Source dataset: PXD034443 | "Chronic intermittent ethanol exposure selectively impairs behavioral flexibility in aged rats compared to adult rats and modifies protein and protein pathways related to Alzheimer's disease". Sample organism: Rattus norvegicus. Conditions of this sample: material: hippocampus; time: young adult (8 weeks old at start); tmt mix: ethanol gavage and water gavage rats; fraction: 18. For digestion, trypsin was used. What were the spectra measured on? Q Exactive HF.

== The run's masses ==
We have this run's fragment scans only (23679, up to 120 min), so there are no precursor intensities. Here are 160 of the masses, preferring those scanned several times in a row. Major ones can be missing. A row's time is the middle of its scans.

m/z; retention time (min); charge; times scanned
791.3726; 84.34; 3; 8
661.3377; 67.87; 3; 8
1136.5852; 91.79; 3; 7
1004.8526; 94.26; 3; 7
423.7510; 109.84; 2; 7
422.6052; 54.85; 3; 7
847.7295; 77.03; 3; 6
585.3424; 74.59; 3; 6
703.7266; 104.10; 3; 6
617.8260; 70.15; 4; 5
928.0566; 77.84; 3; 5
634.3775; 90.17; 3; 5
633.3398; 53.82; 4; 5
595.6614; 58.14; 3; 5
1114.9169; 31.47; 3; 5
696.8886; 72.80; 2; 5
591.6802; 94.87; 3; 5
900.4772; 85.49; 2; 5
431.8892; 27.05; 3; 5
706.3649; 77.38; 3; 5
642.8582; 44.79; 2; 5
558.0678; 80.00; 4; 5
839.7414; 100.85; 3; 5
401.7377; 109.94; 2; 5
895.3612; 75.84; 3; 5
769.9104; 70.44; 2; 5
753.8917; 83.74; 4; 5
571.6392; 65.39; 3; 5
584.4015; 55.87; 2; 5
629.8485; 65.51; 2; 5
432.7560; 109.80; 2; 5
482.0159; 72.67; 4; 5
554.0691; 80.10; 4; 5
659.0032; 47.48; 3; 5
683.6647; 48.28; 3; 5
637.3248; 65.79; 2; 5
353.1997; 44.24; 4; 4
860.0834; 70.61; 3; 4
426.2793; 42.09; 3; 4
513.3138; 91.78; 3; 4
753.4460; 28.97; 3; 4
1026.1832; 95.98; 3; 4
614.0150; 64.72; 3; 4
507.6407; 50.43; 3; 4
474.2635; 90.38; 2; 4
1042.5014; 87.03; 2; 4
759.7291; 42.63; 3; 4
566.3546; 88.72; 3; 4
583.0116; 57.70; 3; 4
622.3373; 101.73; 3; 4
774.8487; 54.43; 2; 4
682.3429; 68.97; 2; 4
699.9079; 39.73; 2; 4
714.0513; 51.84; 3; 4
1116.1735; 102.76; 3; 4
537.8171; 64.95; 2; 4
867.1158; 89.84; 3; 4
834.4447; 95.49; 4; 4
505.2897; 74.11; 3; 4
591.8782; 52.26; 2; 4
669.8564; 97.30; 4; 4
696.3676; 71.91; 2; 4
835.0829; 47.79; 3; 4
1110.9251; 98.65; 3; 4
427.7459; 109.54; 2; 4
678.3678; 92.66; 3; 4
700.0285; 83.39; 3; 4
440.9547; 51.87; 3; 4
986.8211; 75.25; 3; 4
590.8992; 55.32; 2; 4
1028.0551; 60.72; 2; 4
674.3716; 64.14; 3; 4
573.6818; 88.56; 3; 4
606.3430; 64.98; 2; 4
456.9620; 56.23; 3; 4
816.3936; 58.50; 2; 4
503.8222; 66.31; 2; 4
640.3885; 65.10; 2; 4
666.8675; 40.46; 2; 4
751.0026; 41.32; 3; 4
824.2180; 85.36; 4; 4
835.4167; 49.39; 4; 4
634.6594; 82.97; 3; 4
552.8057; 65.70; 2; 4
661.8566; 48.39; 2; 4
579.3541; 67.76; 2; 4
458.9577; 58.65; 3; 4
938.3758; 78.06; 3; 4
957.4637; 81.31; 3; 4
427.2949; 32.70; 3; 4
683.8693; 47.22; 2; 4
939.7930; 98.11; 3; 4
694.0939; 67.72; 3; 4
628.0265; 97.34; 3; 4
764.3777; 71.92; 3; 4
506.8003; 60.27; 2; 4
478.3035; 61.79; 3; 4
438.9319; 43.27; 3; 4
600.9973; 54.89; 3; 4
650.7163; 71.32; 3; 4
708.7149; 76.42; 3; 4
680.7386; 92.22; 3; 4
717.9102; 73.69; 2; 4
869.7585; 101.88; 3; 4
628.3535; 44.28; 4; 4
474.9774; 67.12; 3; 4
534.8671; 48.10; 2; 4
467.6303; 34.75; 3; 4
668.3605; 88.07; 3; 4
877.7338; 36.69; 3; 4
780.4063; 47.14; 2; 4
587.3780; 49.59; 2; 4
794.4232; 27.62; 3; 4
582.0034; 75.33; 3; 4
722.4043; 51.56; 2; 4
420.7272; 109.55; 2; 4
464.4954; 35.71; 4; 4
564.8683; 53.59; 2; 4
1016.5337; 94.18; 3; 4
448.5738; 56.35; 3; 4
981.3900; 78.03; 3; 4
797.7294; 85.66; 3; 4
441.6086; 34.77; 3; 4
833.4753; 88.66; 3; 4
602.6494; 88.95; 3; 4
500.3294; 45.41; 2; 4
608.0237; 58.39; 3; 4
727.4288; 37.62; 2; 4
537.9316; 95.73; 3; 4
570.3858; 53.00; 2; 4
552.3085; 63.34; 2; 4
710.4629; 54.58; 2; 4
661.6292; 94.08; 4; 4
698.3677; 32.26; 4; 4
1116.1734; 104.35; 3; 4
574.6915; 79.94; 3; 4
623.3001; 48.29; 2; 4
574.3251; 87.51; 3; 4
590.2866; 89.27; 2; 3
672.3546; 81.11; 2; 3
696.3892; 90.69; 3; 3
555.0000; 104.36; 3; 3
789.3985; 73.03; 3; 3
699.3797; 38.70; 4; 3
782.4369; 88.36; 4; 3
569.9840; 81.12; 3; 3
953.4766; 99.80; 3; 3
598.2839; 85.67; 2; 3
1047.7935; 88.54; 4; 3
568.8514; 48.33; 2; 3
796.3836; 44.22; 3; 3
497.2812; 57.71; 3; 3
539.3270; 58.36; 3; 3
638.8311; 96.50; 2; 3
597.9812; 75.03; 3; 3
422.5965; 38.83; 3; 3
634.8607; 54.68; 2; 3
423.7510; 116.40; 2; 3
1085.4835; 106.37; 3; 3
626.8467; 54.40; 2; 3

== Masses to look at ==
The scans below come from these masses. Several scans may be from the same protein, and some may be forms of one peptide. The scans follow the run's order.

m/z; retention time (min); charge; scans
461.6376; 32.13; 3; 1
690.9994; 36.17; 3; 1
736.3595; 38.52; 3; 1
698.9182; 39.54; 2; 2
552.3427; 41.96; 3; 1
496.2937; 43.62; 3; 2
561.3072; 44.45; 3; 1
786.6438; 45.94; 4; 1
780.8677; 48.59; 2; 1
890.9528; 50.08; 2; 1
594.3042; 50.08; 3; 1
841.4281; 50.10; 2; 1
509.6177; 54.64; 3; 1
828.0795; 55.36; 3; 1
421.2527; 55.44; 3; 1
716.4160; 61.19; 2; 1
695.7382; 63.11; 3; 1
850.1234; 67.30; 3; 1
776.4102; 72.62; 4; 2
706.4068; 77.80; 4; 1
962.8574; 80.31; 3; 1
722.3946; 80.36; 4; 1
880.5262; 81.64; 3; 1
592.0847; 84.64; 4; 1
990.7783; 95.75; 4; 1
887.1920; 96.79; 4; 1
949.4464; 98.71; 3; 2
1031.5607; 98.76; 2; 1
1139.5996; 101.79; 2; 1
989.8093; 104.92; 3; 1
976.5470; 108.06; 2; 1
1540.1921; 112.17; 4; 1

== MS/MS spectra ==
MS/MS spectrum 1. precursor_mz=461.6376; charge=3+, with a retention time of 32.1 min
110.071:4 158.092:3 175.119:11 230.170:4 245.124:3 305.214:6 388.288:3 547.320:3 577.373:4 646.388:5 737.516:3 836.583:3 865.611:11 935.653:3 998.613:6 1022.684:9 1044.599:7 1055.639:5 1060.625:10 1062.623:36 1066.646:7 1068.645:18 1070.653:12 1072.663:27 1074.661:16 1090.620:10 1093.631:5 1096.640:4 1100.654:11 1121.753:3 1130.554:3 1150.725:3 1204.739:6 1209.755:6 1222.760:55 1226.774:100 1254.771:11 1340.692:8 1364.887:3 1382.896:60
Hits: {"(tmtpro)-K(tmtpro)VVSVSR": 0.90}
Peak labels:
y1-NH3 158.092
y1 175.119
y2-NH3 245.124
tag ion 305.214
y5 547.320
y6 646.388
b1 737.516
b2 836.583
b3 935.653
b4 1022.684
b5 1121.753
parent 1382.896

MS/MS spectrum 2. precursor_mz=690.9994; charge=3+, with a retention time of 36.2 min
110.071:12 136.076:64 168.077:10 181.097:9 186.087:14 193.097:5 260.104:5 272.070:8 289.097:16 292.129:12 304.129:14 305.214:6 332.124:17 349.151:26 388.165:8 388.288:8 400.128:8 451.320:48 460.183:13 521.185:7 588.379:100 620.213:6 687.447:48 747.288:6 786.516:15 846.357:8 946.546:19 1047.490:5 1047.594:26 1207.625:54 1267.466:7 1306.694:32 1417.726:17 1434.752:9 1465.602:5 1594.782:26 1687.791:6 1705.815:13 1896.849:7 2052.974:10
Hits: {"QGYQC(cam)QVC(cam)TC(cam)VVHK(tmtpro)": 0.99}
Peak labels:
immonium H 110.071
immonium Y 136.076
b2-H2O 168.077
b2 186.087
int VC(cam) 260.104
int QC(cam) 289.097
int YQ 292.129
tag ion 305.214
b3-NH3 332.124
b3 349.151
int C(cam)QV 388.165
y1 451.320
b4-NH3 460.183
int VC(cam)TC(cam) 521.185
y2 588.379
b5-NH3 620.213
y3 687.447
b6-H2O 747.288
y4 786.516
b7-H2O 846.357
y5 946.546
y6 1047.594
y7 1207.625
b10-H2O 1267.466
y8 1306.694
y9-NH3 1417.726
y9 1434.752
b12-H2O 1465.602
y10 1594.782
y11-NH3 1705.815

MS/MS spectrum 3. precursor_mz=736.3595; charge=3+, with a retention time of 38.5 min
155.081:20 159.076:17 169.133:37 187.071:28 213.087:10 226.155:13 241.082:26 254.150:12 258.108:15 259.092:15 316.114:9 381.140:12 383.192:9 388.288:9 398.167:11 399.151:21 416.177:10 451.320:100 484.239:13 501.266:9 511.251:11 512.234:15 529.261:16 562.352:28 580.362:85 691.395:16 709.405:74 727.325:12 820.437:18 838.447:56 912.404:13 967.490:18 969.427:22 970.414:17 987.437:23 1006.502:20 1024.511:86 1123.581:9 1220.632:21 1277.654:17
Hits: {"QETGISEGQGPVGEEEEK(tmtpro)": 0.99}
Peak labels:
int GP 155.081
int TG 159.076
int EG 187.071
b2-NH3 241.082
int GPV 254.150
b2 258.108
int EE 259.092
int GEE 316.114
int PVGE 383.192
b4-H2O 398.167
b4-NH3 399.151
b4 416.177
y1 451.320
a5 501.266
b5-H2O 511.251
b5-NH3 512.234
b5 529.261
y2-H2O 562.352
y2 580.362
y3-H2O 691.395
y3 709.405
b7-H2O 727.325
y4-H2O 820.437
y4 838.447
b9-H2O 912.404
y5 967.490
b10-H2O 969.427
b10-NH3 970.414
b10 987.437
y6-H2O 1006.502
y6 1024.511
y7 1123.581
y8 1220.632
y9 1277.654

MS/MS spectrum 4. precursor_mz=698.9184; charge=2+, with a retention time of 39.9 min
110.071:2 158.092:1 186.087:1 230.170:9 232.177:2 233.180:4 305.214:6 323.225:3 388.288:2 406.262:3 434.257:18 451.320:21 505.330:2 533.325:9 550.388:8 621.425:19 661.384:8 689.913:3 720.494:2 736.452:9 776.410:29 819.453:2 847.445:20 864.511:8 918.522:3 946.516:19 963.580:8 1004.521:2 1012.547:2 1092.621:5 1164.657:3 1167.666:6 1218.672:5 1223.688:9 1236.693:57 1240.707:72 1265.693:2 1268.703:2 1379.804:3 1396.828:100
Hits: {"(tmtpro)-EVQDAVK(tmtpro)": 0.99}
Peak labels:
tag ion 305.214
a1 406.262
b1 434.257
y1 451.320
a2 505.330
b2 533.325
y2 550.388
y3 621.425
b3 661.384
parent-H2O²⁺ 689.913
y4 736.452
b4 776.410
a5 819.453
b5 847.445
y5 864.511
a6 918.522
b6 946.516
y6 963.580
parent 1396.828

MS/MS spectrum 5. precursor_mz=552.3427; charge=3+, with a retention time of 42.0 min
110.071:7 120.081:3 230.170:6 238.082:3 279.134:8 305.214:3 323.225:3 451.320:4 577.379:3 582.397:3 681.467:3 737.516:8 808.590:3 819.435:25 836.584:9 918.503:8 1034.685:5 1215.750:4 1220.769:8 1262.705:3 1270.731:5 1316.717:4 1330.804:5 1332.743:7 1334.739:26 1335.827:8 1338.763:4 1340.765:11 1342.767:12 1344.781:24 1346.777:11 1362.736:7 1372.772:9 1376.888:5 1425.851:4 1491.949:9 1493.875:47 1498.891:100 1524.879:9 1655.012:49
Hits: {"(tmtpro)-K(tmtpro)VPTVSRPY": 0.99}
Peak labels:
y2 279.134
tag ion 305.214
b1 737.516
a2 808.590
y7 819.435
b2 836.584
y8 918.503
b4 1034.685
b7 1376.888
parent 1655.012

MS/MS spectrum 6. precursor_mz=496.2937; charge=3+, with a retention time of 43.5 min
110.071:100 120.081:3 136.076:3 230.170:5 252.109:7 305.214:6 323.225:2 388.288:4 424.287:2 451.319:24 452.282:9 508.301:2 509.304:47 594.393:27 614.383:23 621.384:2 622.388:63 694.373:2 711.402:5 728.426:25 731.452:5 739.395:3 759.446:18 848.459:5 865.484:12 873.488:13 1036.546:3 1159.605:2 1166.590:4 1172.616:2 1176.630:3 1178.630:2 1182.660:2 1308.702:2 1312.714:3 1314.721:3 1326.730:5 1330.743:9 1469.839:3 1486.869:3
Hits: {"(tmtpro)-FGIHNYK(tmtpro)": 0.99}
Peak labels:
immonium H 110.071
immonium F 120.081
immonium Y 136.076
int HN 252.109
tag ion 305.214
a1 424.287
y1 451.319
b1 452.282
b2 509.304
a3 594.393
y2 614.383
b3 622.388
y3-NH3 711.402
y3 728.426
a4 731.452
b4 759.446
y4-NH3 848.459
y4 865.484
b5 873.488
b6 1036.546
parent 1486.869

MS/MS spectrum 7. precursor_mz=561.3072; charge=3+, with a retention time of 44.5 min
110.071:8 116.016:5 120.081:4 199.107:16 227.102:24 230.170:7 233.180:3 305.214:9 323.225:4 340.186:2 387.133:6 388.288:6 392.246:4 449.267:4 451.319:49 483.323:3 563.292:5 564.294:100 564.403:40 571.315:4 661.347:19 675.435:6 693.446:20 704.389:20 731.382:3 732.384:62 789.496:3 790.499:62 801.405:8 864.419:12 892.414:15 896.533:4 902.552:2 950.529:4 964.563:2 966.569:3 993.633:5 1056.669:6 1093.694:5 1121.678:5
Hits: {"(tmtpro)-SGDPAC(cam)PEIK(tmtpro)": 0.99}
Peak labels:
int PE-CO 199.107
int PE 227.102
tag ion 305.214
int PEI 340.186
int C(cam)PE 387.133
b1 392.246
b2 449.267
y1 451.319
b3 564.294
y2 564.403
b4 661.347
y3-H2O 675.435
y3 693.446
a5 704.389
b5 732.384
y4 790.499
a6 864.419
b6 892.414
y5 950.529

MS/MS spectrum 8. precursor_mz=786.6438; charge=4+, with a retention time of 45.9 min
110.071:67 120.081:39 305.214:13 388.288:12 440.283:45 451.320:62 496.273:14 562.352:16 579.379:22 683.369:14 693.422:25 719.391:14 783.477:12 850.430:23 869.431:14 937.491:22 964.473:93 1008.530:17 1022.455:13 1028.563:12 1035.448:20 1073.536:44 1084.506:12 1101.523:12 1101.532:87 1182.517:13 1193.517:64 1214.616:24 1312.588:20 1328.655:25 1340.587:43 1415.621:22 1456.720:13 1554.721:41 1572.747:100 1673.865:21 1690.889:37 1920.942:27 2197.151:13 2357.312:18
Hits: {"(tmtpro)-TGPIQDHTGDGNFIYSQADENQK(tmtpro)": 0.90}
Peak labels:
immonium H 110.071
immonium F 120.081
tag ion 305.214
y1 451.320
y2-NH3 562.352
y2 579.379
y3 693.422
y5 937.491
y6 1008.530
b15 1920.942

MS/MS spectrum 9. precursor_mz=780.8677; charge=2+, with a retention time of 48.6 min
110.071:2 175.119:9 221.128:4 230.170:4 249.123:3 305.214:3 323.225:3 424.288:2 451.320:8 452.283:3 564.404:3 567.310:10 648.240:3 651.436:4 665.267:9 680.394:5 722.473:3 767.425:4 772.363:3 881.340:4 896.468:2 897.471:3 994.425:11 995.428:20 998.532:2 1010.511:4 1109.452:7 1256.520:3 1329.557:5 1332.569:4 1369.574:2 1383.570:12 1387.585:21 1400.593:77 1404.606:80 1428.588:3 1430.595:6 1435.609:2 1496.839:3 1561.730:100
Hits: {"(tmtpro)-FDLSENC(cam)SER": 0.99}
Peak labels:
y1 175.119
tag ion 305.214
a1 424.288
b1 452.283
b2 567.310
y5-NH3 648.240
y5 665.267
b3 680.394
b4 767.425
y7 881.340
b5 896.468
b5 isotope 897.471
y8 994.425
b6 1010.511
y9 1109.452

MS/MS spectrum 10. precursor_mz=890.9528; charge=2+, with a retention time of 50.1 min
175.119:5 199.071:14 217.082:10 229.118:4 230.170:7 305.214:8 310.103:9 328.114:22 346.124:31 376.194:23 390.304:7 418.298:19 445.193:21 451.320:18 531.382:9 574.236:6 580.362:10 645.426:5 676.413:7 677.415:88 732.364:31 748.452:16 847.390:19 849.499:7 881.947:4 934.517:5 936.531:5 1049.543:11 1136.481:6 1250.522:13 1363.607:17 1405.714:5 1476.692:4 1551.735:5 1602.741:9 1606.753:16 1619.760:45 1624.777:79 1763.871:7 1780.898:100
Hits: {"(tmtpro)-LINSSDDLQDNSR": 0.99}
Peak labels:
y1 175.119
tag ion 305.214
y3 376.194
a1 390.304
b1 418.298
b2 531.382
b3 645.426
y6 732.364
y7 847.390
parent-H2O²⁺ 881.947
b6 934.517
b7 1049.543
y10 1136.481
y11 1250.522
y12 1363.607
b10 1405.714
parent 1780.898

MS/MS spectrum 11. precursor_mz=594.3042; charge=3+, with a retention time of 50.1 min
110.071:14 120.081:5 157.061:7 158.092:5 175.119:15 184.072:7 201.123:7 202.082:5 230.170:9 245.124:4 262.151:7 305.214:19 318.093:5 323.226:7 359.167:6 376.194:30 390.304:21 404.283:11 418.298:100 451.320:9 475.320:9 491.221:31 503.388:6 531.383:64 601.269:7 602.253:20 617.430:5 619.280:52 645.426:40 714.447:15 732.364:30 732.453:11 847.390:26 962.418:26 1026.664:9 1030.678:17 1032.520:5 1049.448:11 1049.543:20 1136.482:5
The same neutral mass as scan 10, at another charge and at about the same time. Recurring here: that scan's b2, b3, b7, y1, y3, y6, y7 and y10.
Hits: {"(tmtpro)-LINSSDDLQDNSR": 0.99}
Peak labels:
y1-NH3 158.092
y1 175.119
int NS-H2O 184.072
int NS 202.082
y2-NH3 245.124
y2 262.151
tag ion 305.214
int SDD 318.093
y3-NH3 359.167
y3 376.194
a1 390.304
b1 418.298
y4 491.221
a2 503.388
b2 531.383
y5-H2O 601.269
y5-NH3 602.253
a3 617.430
y5 619.280
b3 645.426
b4-H2O 714.447
y6 732.364
b4 732.453
y7 847.390
y8 962.418
b7-NH3 1032.520
y9 1049.448
b7 1049.543
y10 1136.482

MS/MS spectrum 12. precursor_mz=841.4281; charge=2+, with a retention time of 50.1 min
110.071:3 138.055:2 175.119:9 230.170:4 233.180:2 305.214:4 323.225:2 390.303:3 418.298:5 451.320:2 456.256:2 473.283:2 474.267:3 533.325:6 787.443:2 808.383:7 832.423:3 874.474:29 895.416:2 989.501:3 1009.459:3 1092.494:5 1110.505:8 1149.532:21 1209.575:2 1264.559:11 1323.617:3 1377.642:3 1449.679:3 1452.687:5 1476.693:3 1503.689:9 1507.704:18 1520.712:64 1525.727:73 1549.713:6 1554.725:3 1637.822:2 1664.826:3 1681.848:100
Hits: {"(tmtpro)-LDC(cam)DSNTVNLAR": 0.99}
Peak labels:
y1 175.119
tag ion 305.214
a1 390.303
b1 418.298
y4-NH3 456.256
y4 473.283
b2 533.325
y7 787.443
b4 808.383
parent-H2O²⁺ 832.423
y8 874.474
b5 895.416
y9 989.501
b6 1009.459
b7-H2O 1092.494
b7 1110.505
y10 1149.532
b8 1209.575
y11 1264.559
b9 1323.617
parent 1681.848

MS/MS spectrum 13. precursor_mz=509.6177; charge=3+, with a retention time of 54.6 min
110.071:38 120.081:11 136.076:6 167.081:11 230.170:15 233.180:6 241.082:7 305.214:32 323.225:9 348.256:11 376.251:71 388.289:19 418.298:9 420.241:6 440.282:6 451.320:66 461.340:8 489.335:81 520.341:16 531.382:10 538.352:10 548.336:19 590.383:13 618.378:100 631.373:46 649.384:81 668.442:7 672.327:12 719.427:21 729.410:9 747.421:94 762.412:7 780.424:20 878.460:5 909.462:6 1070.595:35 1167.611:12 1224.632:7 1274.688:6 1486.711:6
Hits: no peptide assigned

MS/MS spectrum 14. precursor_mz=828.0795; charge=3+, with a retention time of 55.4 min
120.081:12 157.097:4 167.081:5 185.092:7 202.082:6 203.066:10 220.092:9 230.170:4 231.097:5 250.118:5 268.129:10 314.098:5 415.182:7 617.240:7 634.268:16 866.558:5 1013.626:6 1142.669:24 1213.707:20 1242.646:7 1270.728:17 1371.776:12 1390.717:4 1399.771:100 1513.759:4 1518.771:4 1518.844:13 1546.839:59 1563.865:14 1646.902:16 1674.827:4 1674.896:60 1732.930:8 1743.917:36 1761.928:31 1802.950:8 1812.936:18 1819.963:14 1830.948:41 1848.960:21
Hits: {"(tmtpro)-EK(tmtpro)FEAGEFQSSPSTENS": 0.99}
Peak labels:
immonium F 120.081
int SP-CO 157.097
int SP-H2O 167.081
int SP 185.092
y2-H2O 202.082
y2-NH3 203.066
y2 220.092
int TE 231.097
int PSTE 415.182
y6-NH3 617.240
y6 634.268
b2 866.558
b3 1013.626
b4 1142.669
b5 1213.707
b6 1270.728
a7 1371.776
b7 1399.771
a8 1518.844
b8 1546.839
a9 1646.902
b9 1674.896
b10-H2O 1743.917
b10 1761.928
b11-H2O 1830.948
b11 1848.960

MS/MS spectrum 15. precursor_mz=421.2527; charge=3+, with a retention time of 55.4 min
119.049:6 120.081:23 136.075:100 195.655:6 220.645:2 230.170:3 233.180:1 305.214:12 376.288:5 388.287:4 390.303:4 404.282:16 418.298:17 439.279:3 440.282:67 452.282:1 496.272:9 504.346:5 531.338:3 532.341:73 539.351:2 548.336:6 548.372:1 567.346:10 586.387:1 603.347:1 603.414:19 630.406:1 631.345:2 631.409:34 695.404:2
Hits: no reliable match

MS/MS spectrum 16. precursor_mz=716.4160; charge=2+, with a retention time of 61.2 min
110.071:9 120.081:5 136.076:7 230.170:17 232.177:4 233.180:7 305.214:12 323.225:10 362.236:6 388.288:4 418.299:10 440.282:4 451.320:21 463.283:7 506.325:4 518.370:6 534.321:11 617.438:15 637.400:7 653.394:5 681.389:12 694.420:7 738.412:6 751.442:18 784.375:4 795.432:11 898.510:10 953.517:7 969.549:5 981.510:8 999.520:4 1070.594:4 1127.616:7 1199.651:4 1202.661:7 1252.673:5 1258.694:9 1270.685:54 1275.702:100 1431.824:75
Hits: {"(tmtpro)-GTAFGGWK(tmtpro)": 0.99}
Peak labels:
immonium F 120.081
tag ion 305.214
b1 362.236
y1 451.320
b2 463.283
a3 506.325
b3 534.321
y2 637.400
a4 653.394
b4 681.389
y3 694.420
b5 738.412
y4 751.442
b6 795.432
y5 898.510
a7 953.517
y6 969.549
b7 981.510
y7 1070.594
parent 1431.824

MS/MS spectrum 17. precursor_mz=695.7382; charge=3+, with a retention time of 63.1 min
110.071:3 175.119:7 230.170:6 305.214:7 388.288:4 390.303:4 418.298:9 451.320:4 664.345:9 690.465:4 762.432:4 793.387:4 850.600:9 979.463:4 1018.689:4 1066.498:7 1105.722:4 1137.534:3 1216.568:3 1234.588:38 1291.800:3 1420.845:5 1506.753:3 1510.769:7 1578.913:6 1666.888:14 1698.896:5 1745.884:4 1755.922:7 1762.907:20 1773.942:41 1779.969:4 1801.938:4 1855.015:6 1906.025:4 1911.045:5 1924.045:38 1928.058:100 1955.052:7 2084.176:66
Hits: {"(tmtpro)-IK(tmtpro)PASWETGISMR selected as M+1": 0.90}
Peak labels:
y1 175.119
tag ion 305.214
a1 390.303
b1 418.298
y6 664.345
y7 793.387
b2 850.600
y8 979.463
b4 1018.689
y9 1066.498
b5 1105.722
y10 1137.534
y11-H2O 1216.568
y11 1234.588
b6 1291.800
b7 1420.845
b9 1578.913
y12 1666.888
parent 2084.176

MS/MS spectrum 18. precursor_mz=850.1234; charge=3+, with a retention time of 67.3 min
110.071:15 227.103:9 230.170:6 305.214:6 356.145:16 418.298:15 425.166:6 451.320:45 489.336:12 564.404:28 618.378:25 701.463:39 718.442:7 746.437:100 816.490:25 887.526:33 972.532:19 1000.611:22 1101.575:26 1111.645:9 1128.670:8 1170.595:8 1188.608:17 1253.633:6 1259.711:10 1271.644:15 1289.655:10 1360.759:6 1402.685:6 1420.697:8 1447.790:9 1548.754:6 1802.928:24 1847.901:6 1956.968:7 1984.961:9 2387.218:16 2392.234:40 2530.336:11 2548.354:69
Hits: {"(tmtpro)-LAEQPEESTMQLADHIK(tmtpro)": 0.99}
Peak labels:
immonium H 110.071
int PE 227.103
tag ion 305.214
int PEE 356.145
b1 418.298
y1 451.320
b2 489.336
y2 564.404
b3 618.378
y3 701.463
a4 718.442
b4 746.437
y4 816.490
y5 887.526
b6 972.532
y6 1000.611
b7 1101.575
y7-NH3 1111.645
y7 1128.670
b8-H2O 1170.595
b8 1188.608
y8 1259.711
b9-H2O 1271.644
b9 1289.655
y9 1360.759
b10-H2O 1402.685
b10 1420.697
y10 1447.790
b11 1548.754
y13 1802.928
b14 1847.901
a15 1956.968
b15 1984.961
parent 2548.354

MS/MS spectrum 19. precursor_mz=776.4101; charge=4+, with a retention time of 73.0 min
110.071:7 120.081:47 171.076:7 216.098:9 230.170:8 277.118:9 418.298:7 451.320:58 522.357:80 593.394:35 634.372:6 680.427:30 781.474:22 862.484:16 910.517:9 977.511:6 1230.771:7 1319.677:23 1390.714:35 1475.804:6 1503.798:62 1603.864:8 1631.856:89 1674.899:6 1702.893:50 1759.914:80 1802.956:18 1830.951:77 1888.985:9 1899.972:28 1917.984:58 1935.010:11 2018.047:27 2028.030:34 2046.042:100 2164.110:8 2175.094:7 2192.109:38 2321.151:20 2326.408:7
Hits: {"(tmtpro)-LSELDDRADALQAGASQFETSAAK(tmtpro)": 0.99}
Peak labels:
immonium F 120.081
int SQ 216.098
int FE 277.118
b1 418.298
y1 451.320
y2 522.357
y3 593.394
b3 634.372
y4 680.427
y5 781.474
b5 862.484
y6 910.517
b6 977.511
b9 1319.677
b10 1390.714
a11 1475.804
b11 1503.798
a12 1603.864
b12 1631.856
a13 1674.899
b13 1702.893
b14 1759.914
a15 1802.956
b15 1830.951
b16-H2O 1899.972
b16 1917.984
a17 2018.047
b17-H2O 2028.030
b17 2046.042
b18-H2O 2175.094

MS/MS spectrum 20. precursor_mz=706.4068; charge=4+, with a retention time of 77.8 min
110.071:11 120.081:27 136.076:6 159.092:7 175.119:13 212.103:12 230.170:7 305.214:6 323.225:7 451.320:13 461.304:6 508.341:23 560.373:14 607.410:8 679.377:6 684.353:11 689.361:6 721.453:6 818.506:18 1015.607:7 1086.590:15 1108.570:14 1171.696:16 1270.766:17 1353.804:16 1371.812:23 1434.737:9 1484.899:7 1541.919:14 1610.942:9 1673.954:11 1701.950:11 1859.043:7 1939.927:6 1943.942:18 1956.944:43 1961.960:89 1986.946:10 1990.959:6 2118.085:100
Hits: {"(tmtpro)-YK(tmtpro)DGVVTIGC(cam)VGFPNVGK(tmtpro)": 0.99}
Peak labels:
immonium F 120.081
immonium Y 136.076
tag ion 305.214
y1 451.320
y2 508.341
y3 607.410
y4 721.453
y5 818.506
b3 1015.607
b5 1171.696
b6 1270.766
b7-H2O 1353.804
b7 1371.812
b8 1484.899
b9 1541.919
a10 1673.954
b10 1701.950

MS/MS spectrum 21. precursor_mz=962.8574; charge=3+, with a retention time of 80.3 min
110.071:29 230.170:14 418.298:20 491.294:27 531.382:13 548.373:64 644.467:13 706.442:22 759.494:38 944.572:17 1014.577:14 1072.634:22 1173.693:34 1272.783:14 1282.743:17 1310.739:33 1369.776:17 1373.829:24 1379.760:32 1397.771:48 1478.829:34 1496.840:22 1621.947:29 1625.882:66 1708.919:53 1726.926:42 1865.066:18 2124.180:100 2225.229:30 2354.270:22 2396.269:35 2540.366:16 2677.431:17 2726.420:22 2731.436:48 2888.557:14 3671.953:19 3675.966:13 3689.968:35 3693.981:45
Hits: {"(tmtpro)-WPEVDDDSIEDLGEVK(tmtpro)K(tmtpro)": 0.60, "another sequence or form": 0.40}
Peak labels:
b1 491.294
y9-NH3 1621.947
y16 2396.269

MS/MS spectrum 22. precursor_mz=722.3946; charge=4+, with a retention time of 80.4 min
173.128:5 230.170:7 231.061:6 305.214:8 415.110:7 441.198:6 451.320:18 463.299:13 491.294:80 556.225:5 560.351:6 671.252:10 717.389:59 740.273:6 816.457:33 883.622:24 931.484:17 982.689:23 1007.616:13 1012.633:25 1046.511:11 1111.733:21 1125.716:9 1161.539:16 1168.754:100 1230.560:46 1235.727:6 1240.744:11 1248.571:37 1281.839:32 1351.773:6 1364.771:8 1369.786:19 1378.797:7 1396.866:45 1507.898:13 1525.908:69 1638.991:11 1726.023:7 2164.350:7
Hits: {"(tmtpro)-WPEVDDDSIEDLGEVK(tmtpro)K(tmtpro)": 0.99}
Peak labels:
int DD 231.061
tag ion 305.214
int PEVD 441.198
y1 451.320
a1 463.299
b1 491.294
int PEVDD 556.225
a2 560.351
int PEVDDD 671.252
b3 717.389
b4 816.457
y2 883.622
b5 931.484
y3 982.689
b6 1046.511
y4 1111.733
b7 1161.539
y5 1168.754
b8-H2O 1230.560
b8 1248.571
y6 1281.839
y7 1396.866
y8-H2O 1507.898
y8 1525.908
y9 1638.991
y10 1726.023

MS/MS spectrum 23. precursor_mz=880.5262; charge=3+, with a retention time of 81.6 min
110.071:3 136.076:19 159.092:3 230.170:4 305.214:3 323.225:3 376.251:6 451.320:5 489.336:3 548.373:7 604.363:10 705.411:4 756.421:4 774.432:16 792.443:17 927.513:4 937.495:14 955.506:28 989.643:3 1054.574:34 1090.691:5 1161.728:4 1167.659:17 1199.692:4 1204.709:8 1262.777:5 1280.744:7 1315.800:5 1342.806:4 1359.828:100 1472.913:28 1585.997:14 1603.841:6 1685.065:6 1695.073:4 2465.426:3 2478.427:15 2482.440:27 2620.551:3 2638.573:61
Hits: {"(tmtpro)-ALDTSYVILPTATATLRPK(tmtpro)": 0.99}
Peak labels:
immonium Y 136.076
tag ion 305.214
b1 376.251
y1 451.320
b2 489.336
y2 548.373
b3 604.363
b4 705.411
b5-H2O 774.432
b5 792.443
a6 927.513
b6-H2O 937.495
b6 955.506
y6 989.643
b7 1054.574
y7 1090.691
y8 1161.728
b8 1167.659
y9 1262.777
b9 1280.744
y10-NH3 1342.806
y10 1359.828
y11 1472.913
y12 1585.997
y13 1685.065

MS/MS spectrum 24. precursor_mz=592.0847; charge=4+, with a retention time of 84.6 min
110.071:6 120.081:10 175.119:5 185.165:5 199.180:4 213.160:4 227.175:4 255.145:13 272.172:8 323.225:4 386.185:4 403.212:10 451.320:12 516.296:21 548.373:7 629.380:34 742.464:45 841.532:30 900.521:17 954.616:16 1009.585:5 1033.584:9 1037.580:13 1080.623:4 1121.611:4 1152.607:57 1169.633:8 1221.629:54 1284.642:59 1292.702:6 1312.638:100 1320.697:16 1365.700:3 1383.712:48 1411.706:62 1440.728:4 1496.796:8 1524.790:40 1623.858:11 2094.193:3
Hits: {"(tmtpro)-LRPGGDHDC(cam)VLVLLLMPR": 0.99}
Peak labels:
immonium H 110.071
y1 175.119
int VL-CO 185.165
int LL-CO 199.180
int VL 213.160
int LL 227.175
y2-NH3 255.145
y2 272.172
y3-NH3 386.185
y3 403.212
y4 516.296
y5 629.380
y6 742.464
y7 841.532
b6 900.521
y8 954.616
a7 1009.585
b7 1037.580
b8 1152.607
a9 1284.642
b9 1312.638
a10 1383.712
b10 1411.706
a11 1496.796
b11 1524.790
b12 1623.858

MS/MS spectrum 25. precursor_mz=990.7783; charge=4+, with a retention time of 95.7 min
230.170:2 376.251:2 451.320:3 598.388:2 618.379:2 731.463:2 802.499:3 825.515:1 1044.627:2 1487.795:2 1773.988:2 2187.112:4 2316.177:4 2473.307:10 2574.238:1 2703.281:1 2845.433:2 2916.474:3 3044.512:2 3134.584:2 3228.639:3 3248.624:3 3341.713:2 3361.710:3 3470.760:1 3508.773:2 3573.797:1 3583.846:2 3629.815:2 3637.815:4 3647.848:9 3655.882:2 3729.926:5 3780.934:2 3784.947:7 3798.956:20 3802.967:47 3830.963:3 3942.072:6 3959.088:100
Hits: {"(tmtpro)-ALELAIEAGAEDVREAEDEEEEK(tmtpro)NLFK(tmtpro)": 0.99}
Peak labels:
b1 376.251
y1 451.320
y2 598.388
b3 618.379
b4 731.463
b5 802.499
y4 825.515
b7 1044.627
b12 1487.795
y9 1773.988
b18 2187.112
y15 2473.307
b21 2574.238
b22 2703.281
y19 2845.433
y20 2916.474

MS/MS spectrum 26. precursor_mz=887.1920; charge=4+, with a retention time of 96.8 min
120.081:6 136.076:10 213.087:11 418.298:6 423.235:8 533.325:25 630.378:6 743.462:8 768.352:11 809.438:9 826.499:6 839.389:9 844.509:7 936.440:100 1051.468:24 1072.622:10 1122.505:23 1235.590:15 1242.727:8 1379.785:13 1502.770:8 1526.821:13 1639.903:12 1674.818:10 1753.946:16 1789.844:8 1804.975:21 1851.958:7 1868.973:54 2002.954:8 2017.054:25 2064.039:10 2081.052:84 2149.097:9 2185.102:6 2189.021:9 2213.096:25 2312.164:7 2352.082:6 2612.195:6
Hits: {"(tmtpro)-IDPLTLDGLHM(ox)LNDPDMVLADPATEDTFR": 0.99}
Peak labels:
immonium F 120.081
int DP 213.087
b1 418.298
y3 423.235
b2 533.325
b3 630.378
b4 743.462
y6 768.352
b5-H2O 826.499
y7 839.389
b5 844.509
y8 936.440
y9 1051.468
b7 1072.622
y10 1122.505
y11 1235.590
b9 1242.727
b10 1379.785
b11 1526.821
b12 1639.903
b13 1753.946
b14-CH4SO 1804.975
b14-NH3 1851.958
b14 1868.973
b16-CH4SO 2017.054
b16-NH3 2064.039
b16 2081.052

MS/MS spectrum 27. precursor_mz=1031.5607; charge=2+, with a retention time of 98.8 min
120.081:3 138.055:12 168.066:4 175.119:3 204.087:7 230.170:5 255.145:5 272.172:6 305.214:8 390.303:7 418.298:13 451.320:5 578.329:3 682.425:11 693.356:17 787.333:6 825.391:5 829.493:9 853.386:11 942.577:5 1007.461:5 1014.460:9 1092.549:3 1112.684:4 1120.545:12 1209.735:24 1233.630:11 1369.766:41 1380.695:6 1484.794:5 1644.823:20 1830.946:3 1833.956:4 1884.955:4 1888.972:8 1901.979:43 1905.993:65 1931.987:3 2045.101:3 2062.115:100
Hits: {"(tmtpro)-LC(cam)DC(cam)PGLIFPSLLPR": 0.99}
Peak labels:
immonium F 120.081
y1 175.119
y2-NH3 255.145
y2 272.172
tag ion 305.214
a1 390.303
b1 418.298
b2 578.329
y6 682.425
b3 693.356
a4 825.391
y7 829.493
b4 853.386
y8 942.577
b6 1007.461
a7 1092.549
y10 1112.684
b7 1120.545
y11 1209.735
b8 1233.630
y12 1369.766
b9 1380.695
y13 1484.794
y14 1644.823
parent 2062.115

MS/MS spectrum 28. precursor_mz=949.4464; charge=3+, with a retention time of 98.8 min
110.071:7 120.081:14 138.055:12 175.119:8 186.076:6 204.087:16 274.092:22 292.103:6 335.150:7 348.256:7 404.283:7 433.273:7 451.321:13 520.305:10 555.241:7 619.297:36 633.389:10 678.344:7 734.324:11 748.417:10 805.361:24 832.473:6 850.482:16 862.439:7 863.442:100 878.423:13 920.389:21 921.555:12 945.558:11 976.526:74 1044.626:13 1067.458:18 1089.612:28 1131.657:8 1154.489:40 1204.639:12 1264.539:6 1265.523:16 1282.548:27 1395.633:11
Hits: {"(tmtpro)-GASLDDLIDSC(cam)IQSFDADGNLC(cam)R": 0.99}
Peak labels:
immonium F 120.081
y1 175.119
y2 335.150
b2 433.273
b3 520.305
y5 619.297
b4 633.389
y6 734.324
b5 748.417
y7 805.361
b6 863.442
y8 920.389
b7 976.526
y9 1067.458
b8 1089.612
y10 1154.489
b9 1204.639
y11-H2O 1264.539
y11-NH3 1265.523
y11 1282.548
y12 1395.633

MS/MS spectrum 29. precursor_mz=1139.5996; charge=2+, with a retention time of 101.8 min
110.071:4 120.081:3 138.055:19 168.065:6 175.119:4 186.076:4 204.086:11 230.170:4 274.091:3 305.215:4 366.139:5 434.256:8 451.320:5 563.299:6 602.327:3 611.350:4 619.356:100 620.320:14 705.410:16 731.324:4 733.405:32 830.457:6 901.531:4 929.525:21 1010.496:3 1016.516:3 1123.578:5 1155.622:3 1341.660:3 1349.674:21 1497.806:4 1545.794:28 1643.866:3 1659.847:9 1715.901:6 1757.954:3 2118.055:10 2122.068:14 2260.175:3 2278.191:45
Hits: {"(tmtpro)-EEGLPVPELFEDPLFSR": 0.99}
Peak labels:
immonium F 120.081
y1 175.119
tag ion 305.215
b1 434.256
b2 563.299
y5-NH3 602.327
y5 619.356
b3 620.320
a4 705.410
int PELFED 731.324
b4 733.405
b5 830.457
a6 901.531
b6 929.525
y8 1010.496
y9 1123.578
b8 1155.622
y11 1349.674
y13 1545.794
b12 1659.847
y15 1715.901
parent 2278.191

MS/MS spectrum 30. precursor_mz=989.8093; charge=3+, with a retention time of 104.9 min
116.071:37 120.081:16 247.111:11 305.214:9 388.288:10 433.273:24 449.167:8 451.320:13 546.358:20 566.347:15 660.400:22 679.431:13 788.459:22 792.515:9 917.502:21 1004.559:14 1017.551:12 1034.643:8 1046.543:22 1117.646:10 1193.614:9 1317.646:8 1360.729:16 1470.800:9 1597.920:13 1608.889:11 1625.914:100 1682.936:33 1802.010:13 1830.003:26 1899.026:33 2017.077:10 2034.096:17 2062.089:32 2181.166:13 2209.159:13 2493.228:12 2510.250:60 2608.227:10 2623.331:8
Hits: {"(tmtpro)-QINQEEFK(tmtpro)GFS(ph)YFGEDLMP": 0.99}
Peak labels:
y1 116.071
immonium F 120.081
y2 247.111
tag ion 305.214
b1 433.273
int FGED 449.167
b2 546.358
b3 660.400
b4 788.459
b5 917.502
b6 1046.543
b7 1193.614
a8 1597.920
b8-NH3 1608.889
b8 1625.914
b9 1682.936
a10 1802.010
b10 1830.003
b11-H3PO4 1899.026
b12-H3PO4 2062.089
b13-H3PO4 2209.159
b16-H3PO4 2510.250
b16 2608.227
b17-H3PO4 2623.331

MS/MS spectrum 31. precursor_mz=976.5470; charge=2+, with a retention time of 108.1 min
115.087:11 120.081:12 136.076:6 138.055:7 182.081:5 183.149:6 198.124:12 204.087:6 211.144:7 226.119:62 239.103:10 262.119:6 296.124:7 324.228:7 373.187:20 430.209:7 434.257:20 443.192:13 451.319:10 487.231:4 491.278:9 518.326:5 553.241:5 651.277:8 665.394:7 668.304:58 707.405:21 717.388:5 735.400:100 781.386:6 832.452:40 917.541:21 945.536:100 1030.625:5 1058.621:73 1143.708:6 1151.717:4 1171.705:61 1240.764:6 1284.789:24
Hits: {"(tmtpro)-EGPFPLILLPQFGGY": 0.99}
Peak labels:
immonium F 120.081
immonium Y 136.076
y1 182.081
int PL-CO 183.149
int PQ-CO 198.124
int PL 211.144
int PQ 226.119
y2 239.103
int FGG 262.119
y3 296.124
int PLI 324.228
int PQF 373.187
int PQFG 430.209
b1 434.257
y4 443.192
int PQFGG 487.231
b2 491.278
y6-NH3 651.277
y6 668.304
a4 707.405
b4-H2O 717.388
b4 735.400
y7 781.386
b5 832.452
a6 917.541
b6 945.536
a7 1030.625
b7 1058.621
a8 1143.708
b8 1171.705
b9 1284.789

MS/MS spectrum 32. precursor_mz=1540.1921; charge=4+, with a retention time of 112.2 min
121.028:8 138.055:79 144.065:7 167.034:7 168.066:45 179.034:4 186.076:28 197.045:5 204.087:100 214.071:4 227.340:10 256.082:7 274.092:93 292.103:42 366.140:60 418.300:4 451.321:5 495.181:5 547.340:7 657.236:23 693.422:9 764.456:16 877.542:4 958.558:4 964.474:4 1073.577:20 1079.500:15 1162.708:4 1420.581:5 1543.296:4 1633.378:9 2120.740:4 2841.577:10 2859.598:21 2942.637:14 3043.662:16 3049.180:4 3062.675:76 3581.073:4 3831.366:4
Hits: {"(tmtpro)-LEPNSIDPENITEILIANQK(tmtpro) carrying about 3298 Da of N-glycan of unsettled composition": 0.90}
Peak labels:
HexNAc fragment 138.055
HexNAc fragment 144.065
HexNAc-2H2O 168.066
HexNAc-H2O 186.076
HexNAc 204.087
NeuAc-H2O 274.092
NeuAc 292.103
HexHexNAc 366.140
b1 418.300
y1 451.321
b2 547.340
HexHexNAcNeuAc 657.236
y3 693.422
y4 764.456
y5 877.542
b6 958.558
b7 1073.577
Y2²⁺ 1633.378
Y0 2859.598
Y1 3062.675

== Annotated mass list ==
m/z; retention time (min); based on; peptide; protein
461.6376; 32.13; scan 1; (tmtpro)-K(tmtpro)VVSVSR; Gnl1
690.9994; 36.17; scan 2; QGYQC(cam)QVC(cam)TC(cam)VVHK(tmtpro); Prkce (or a close relative)
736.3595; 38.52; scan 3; QETGISEGQGPVGEEEEK(tmtpro); Denr
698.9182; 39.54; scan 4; (tmtpro)-EVQDAVK(tmtpro); Adgrb1
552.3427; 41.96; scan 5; (tmtpro)-K(tmtpro)VPTVSRPY; Sec22b
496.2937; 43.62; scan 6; (tmtpro)-FGIHNYK(tmtpro); Prkce
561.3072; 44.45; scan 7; (tmtpro)-SGDPAC(cam)PEIK(tmtpro); Rap1gap
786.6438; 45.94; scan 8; (tmtpro)-TGPIQDHTGDGNFIYSQADENQK(tmtpro); Nrp1
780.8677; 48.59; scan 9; (tmtpro)-FDLSENC(cam)SER; Dctn1
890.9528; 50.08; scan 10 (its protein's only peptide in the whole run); (tmtpro)-LINSSDDLQDNSR; Mtmr12 (rests on one peptide)
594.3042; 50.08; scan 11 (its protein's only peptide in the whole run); (tmtpro)-LINSSDDLQDNSR; Mtmr12 (rests on one peptide)
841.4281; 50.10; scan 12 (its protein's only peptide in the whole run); (tmtpro)-LDC(cam)DSNTVNLAR; Rnf146 (rests on one peptide)
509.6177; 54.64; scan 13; no label; -
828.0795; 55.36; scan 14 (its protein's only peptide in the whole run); (tmtpro)-EK(tmtpro)FEAGEFQSSPSTENS; Coa6 (rests on one peptide)
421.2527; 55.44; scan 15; no label; -
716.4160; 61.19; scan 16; (tmtpro)-GTAFGGWK(tmtpro); Adh5
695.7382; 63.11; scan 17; (tmtpro)-IK(tmtpro)PASWETGISMR selected as M+1; Nrp1
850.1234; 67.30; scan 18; (tmtpro)-LAEQPEESTMQLADHIK(tmtpro); Dctn1
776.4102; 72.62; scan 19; (tmtpro)-LSELDDRADALQAGASQFETSAAK(tmtpro); Vamp3 (or a close relative)
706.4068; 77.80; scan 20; (tmtpro)-YK(tmtpro)DGVVTIGC(cam)VGFPNVGK(tmtpro); Gnl1
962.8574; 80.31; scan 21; (tmtpro)-WPEVDDDSIEDLGEVK(tmtpro)K(tmtpro) (uncertain); Denr, if the peptide is right
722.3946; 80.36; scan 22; (tmtpro)-WPEVDDDSIEDLGEVK(tmtpro)K(tmtpro); Denr
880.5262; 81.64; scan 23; (tmtpro)-ALDTSYVILPTATATLRPK(tmtpro); Adgrb1
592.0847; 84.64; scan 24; (tmtpro)-LRPGGDHDC(cam)VLVLLLMPR; Dctn1
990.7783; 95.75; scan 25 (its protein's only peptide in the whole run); (tmtpro)-ALELAIEAGAEDVREAEDEEEEK(tmtpro)NLFK(tmtpro); Taco1 (rests on one peptide)
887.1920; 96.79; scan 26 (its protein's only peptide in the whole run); (tmtpro)-IDPLTLDGLHM(ox)LNDPDMVLADPATEDTFR; Crtc1 (rests on one peptide)
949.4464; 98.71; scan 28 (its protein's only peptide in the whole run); (tmtpro)-GASLDDLIDSC(cam)IQSFDADGNLC(cam)R; Rasgrp1 (rests on one peptide)
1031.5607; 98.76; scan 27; (tmtpro)-LC(cam)DC(cam)PGLIFPSLLPR; Gnl1
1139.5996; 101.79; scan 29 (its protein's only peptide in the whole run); (tmtpro)-EEGLPVPELFEDPLFSR; Crot (rests on one peptide)
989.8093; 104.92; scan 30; (tmtpro)-QINQEEFK(tmtpro)GFS(ph)YFGEDLMP; Prkce
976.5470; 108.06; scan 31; (tmtpro)-EGPFPLILLPQFGGY; Rap1gap
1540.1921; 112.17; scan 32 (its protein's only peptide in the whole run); (tmtpro)-LEPNSIDPENITEILIANQK(tmtpro) plus an N-glycan near 3298 Da; its composition is open; Ntrk2 (rests on one peptide)

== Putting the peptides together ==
- Scans 1, 20 and 27: 3 peptides of Guanine nucleotide-binding protein-like 1 (Gnl1, Q6MG06). These scans cover residues 356-373, 384-390 and 409-423 of its 607 residues.
- Scans 2, 6 and 30: 3 peptides of Protein kinase C epsilon type (Prkce, P09216). These scans cover residues 197-210, 245-251 and 719-737 of its 737 residues. 1 of the peptides could also come from a close relative.
- Scans 3 and 22: 2 peptides of Density-regulated protein (Denr, B0BNB2). These scans cover residues 72-89 and 178-194 of its 194 residues. Scan 21 may belong here too.
- Scans 4 and 23: 2 peptides of Adhesion G protein-coupled receptor B1 (Adgrb1, C0HL12). These scans cover residues 1186-1192 and 1334-1352 of its 1577 residues.
- Scans 7 and 31: 2 peptides of Rap1 GTPase-activating protein (Rap1gap, A0A8I5ZN32). These scans cover residues 104-118 and 729-738 of its 753 residues.
- Scans 8 and 17: 2 peptides of Neuropilin-1 (Nrp1, Q9QWJ9). These scans cover residues 406-418 and 680-702 of its 922 residues.
- Scans 9, 18 and 24: 3 peptides of Dynactin subunit 1 (Dctn1, P28023). These scans cover residues 596-613, 629-638 and 734-750 of its 1280 residues.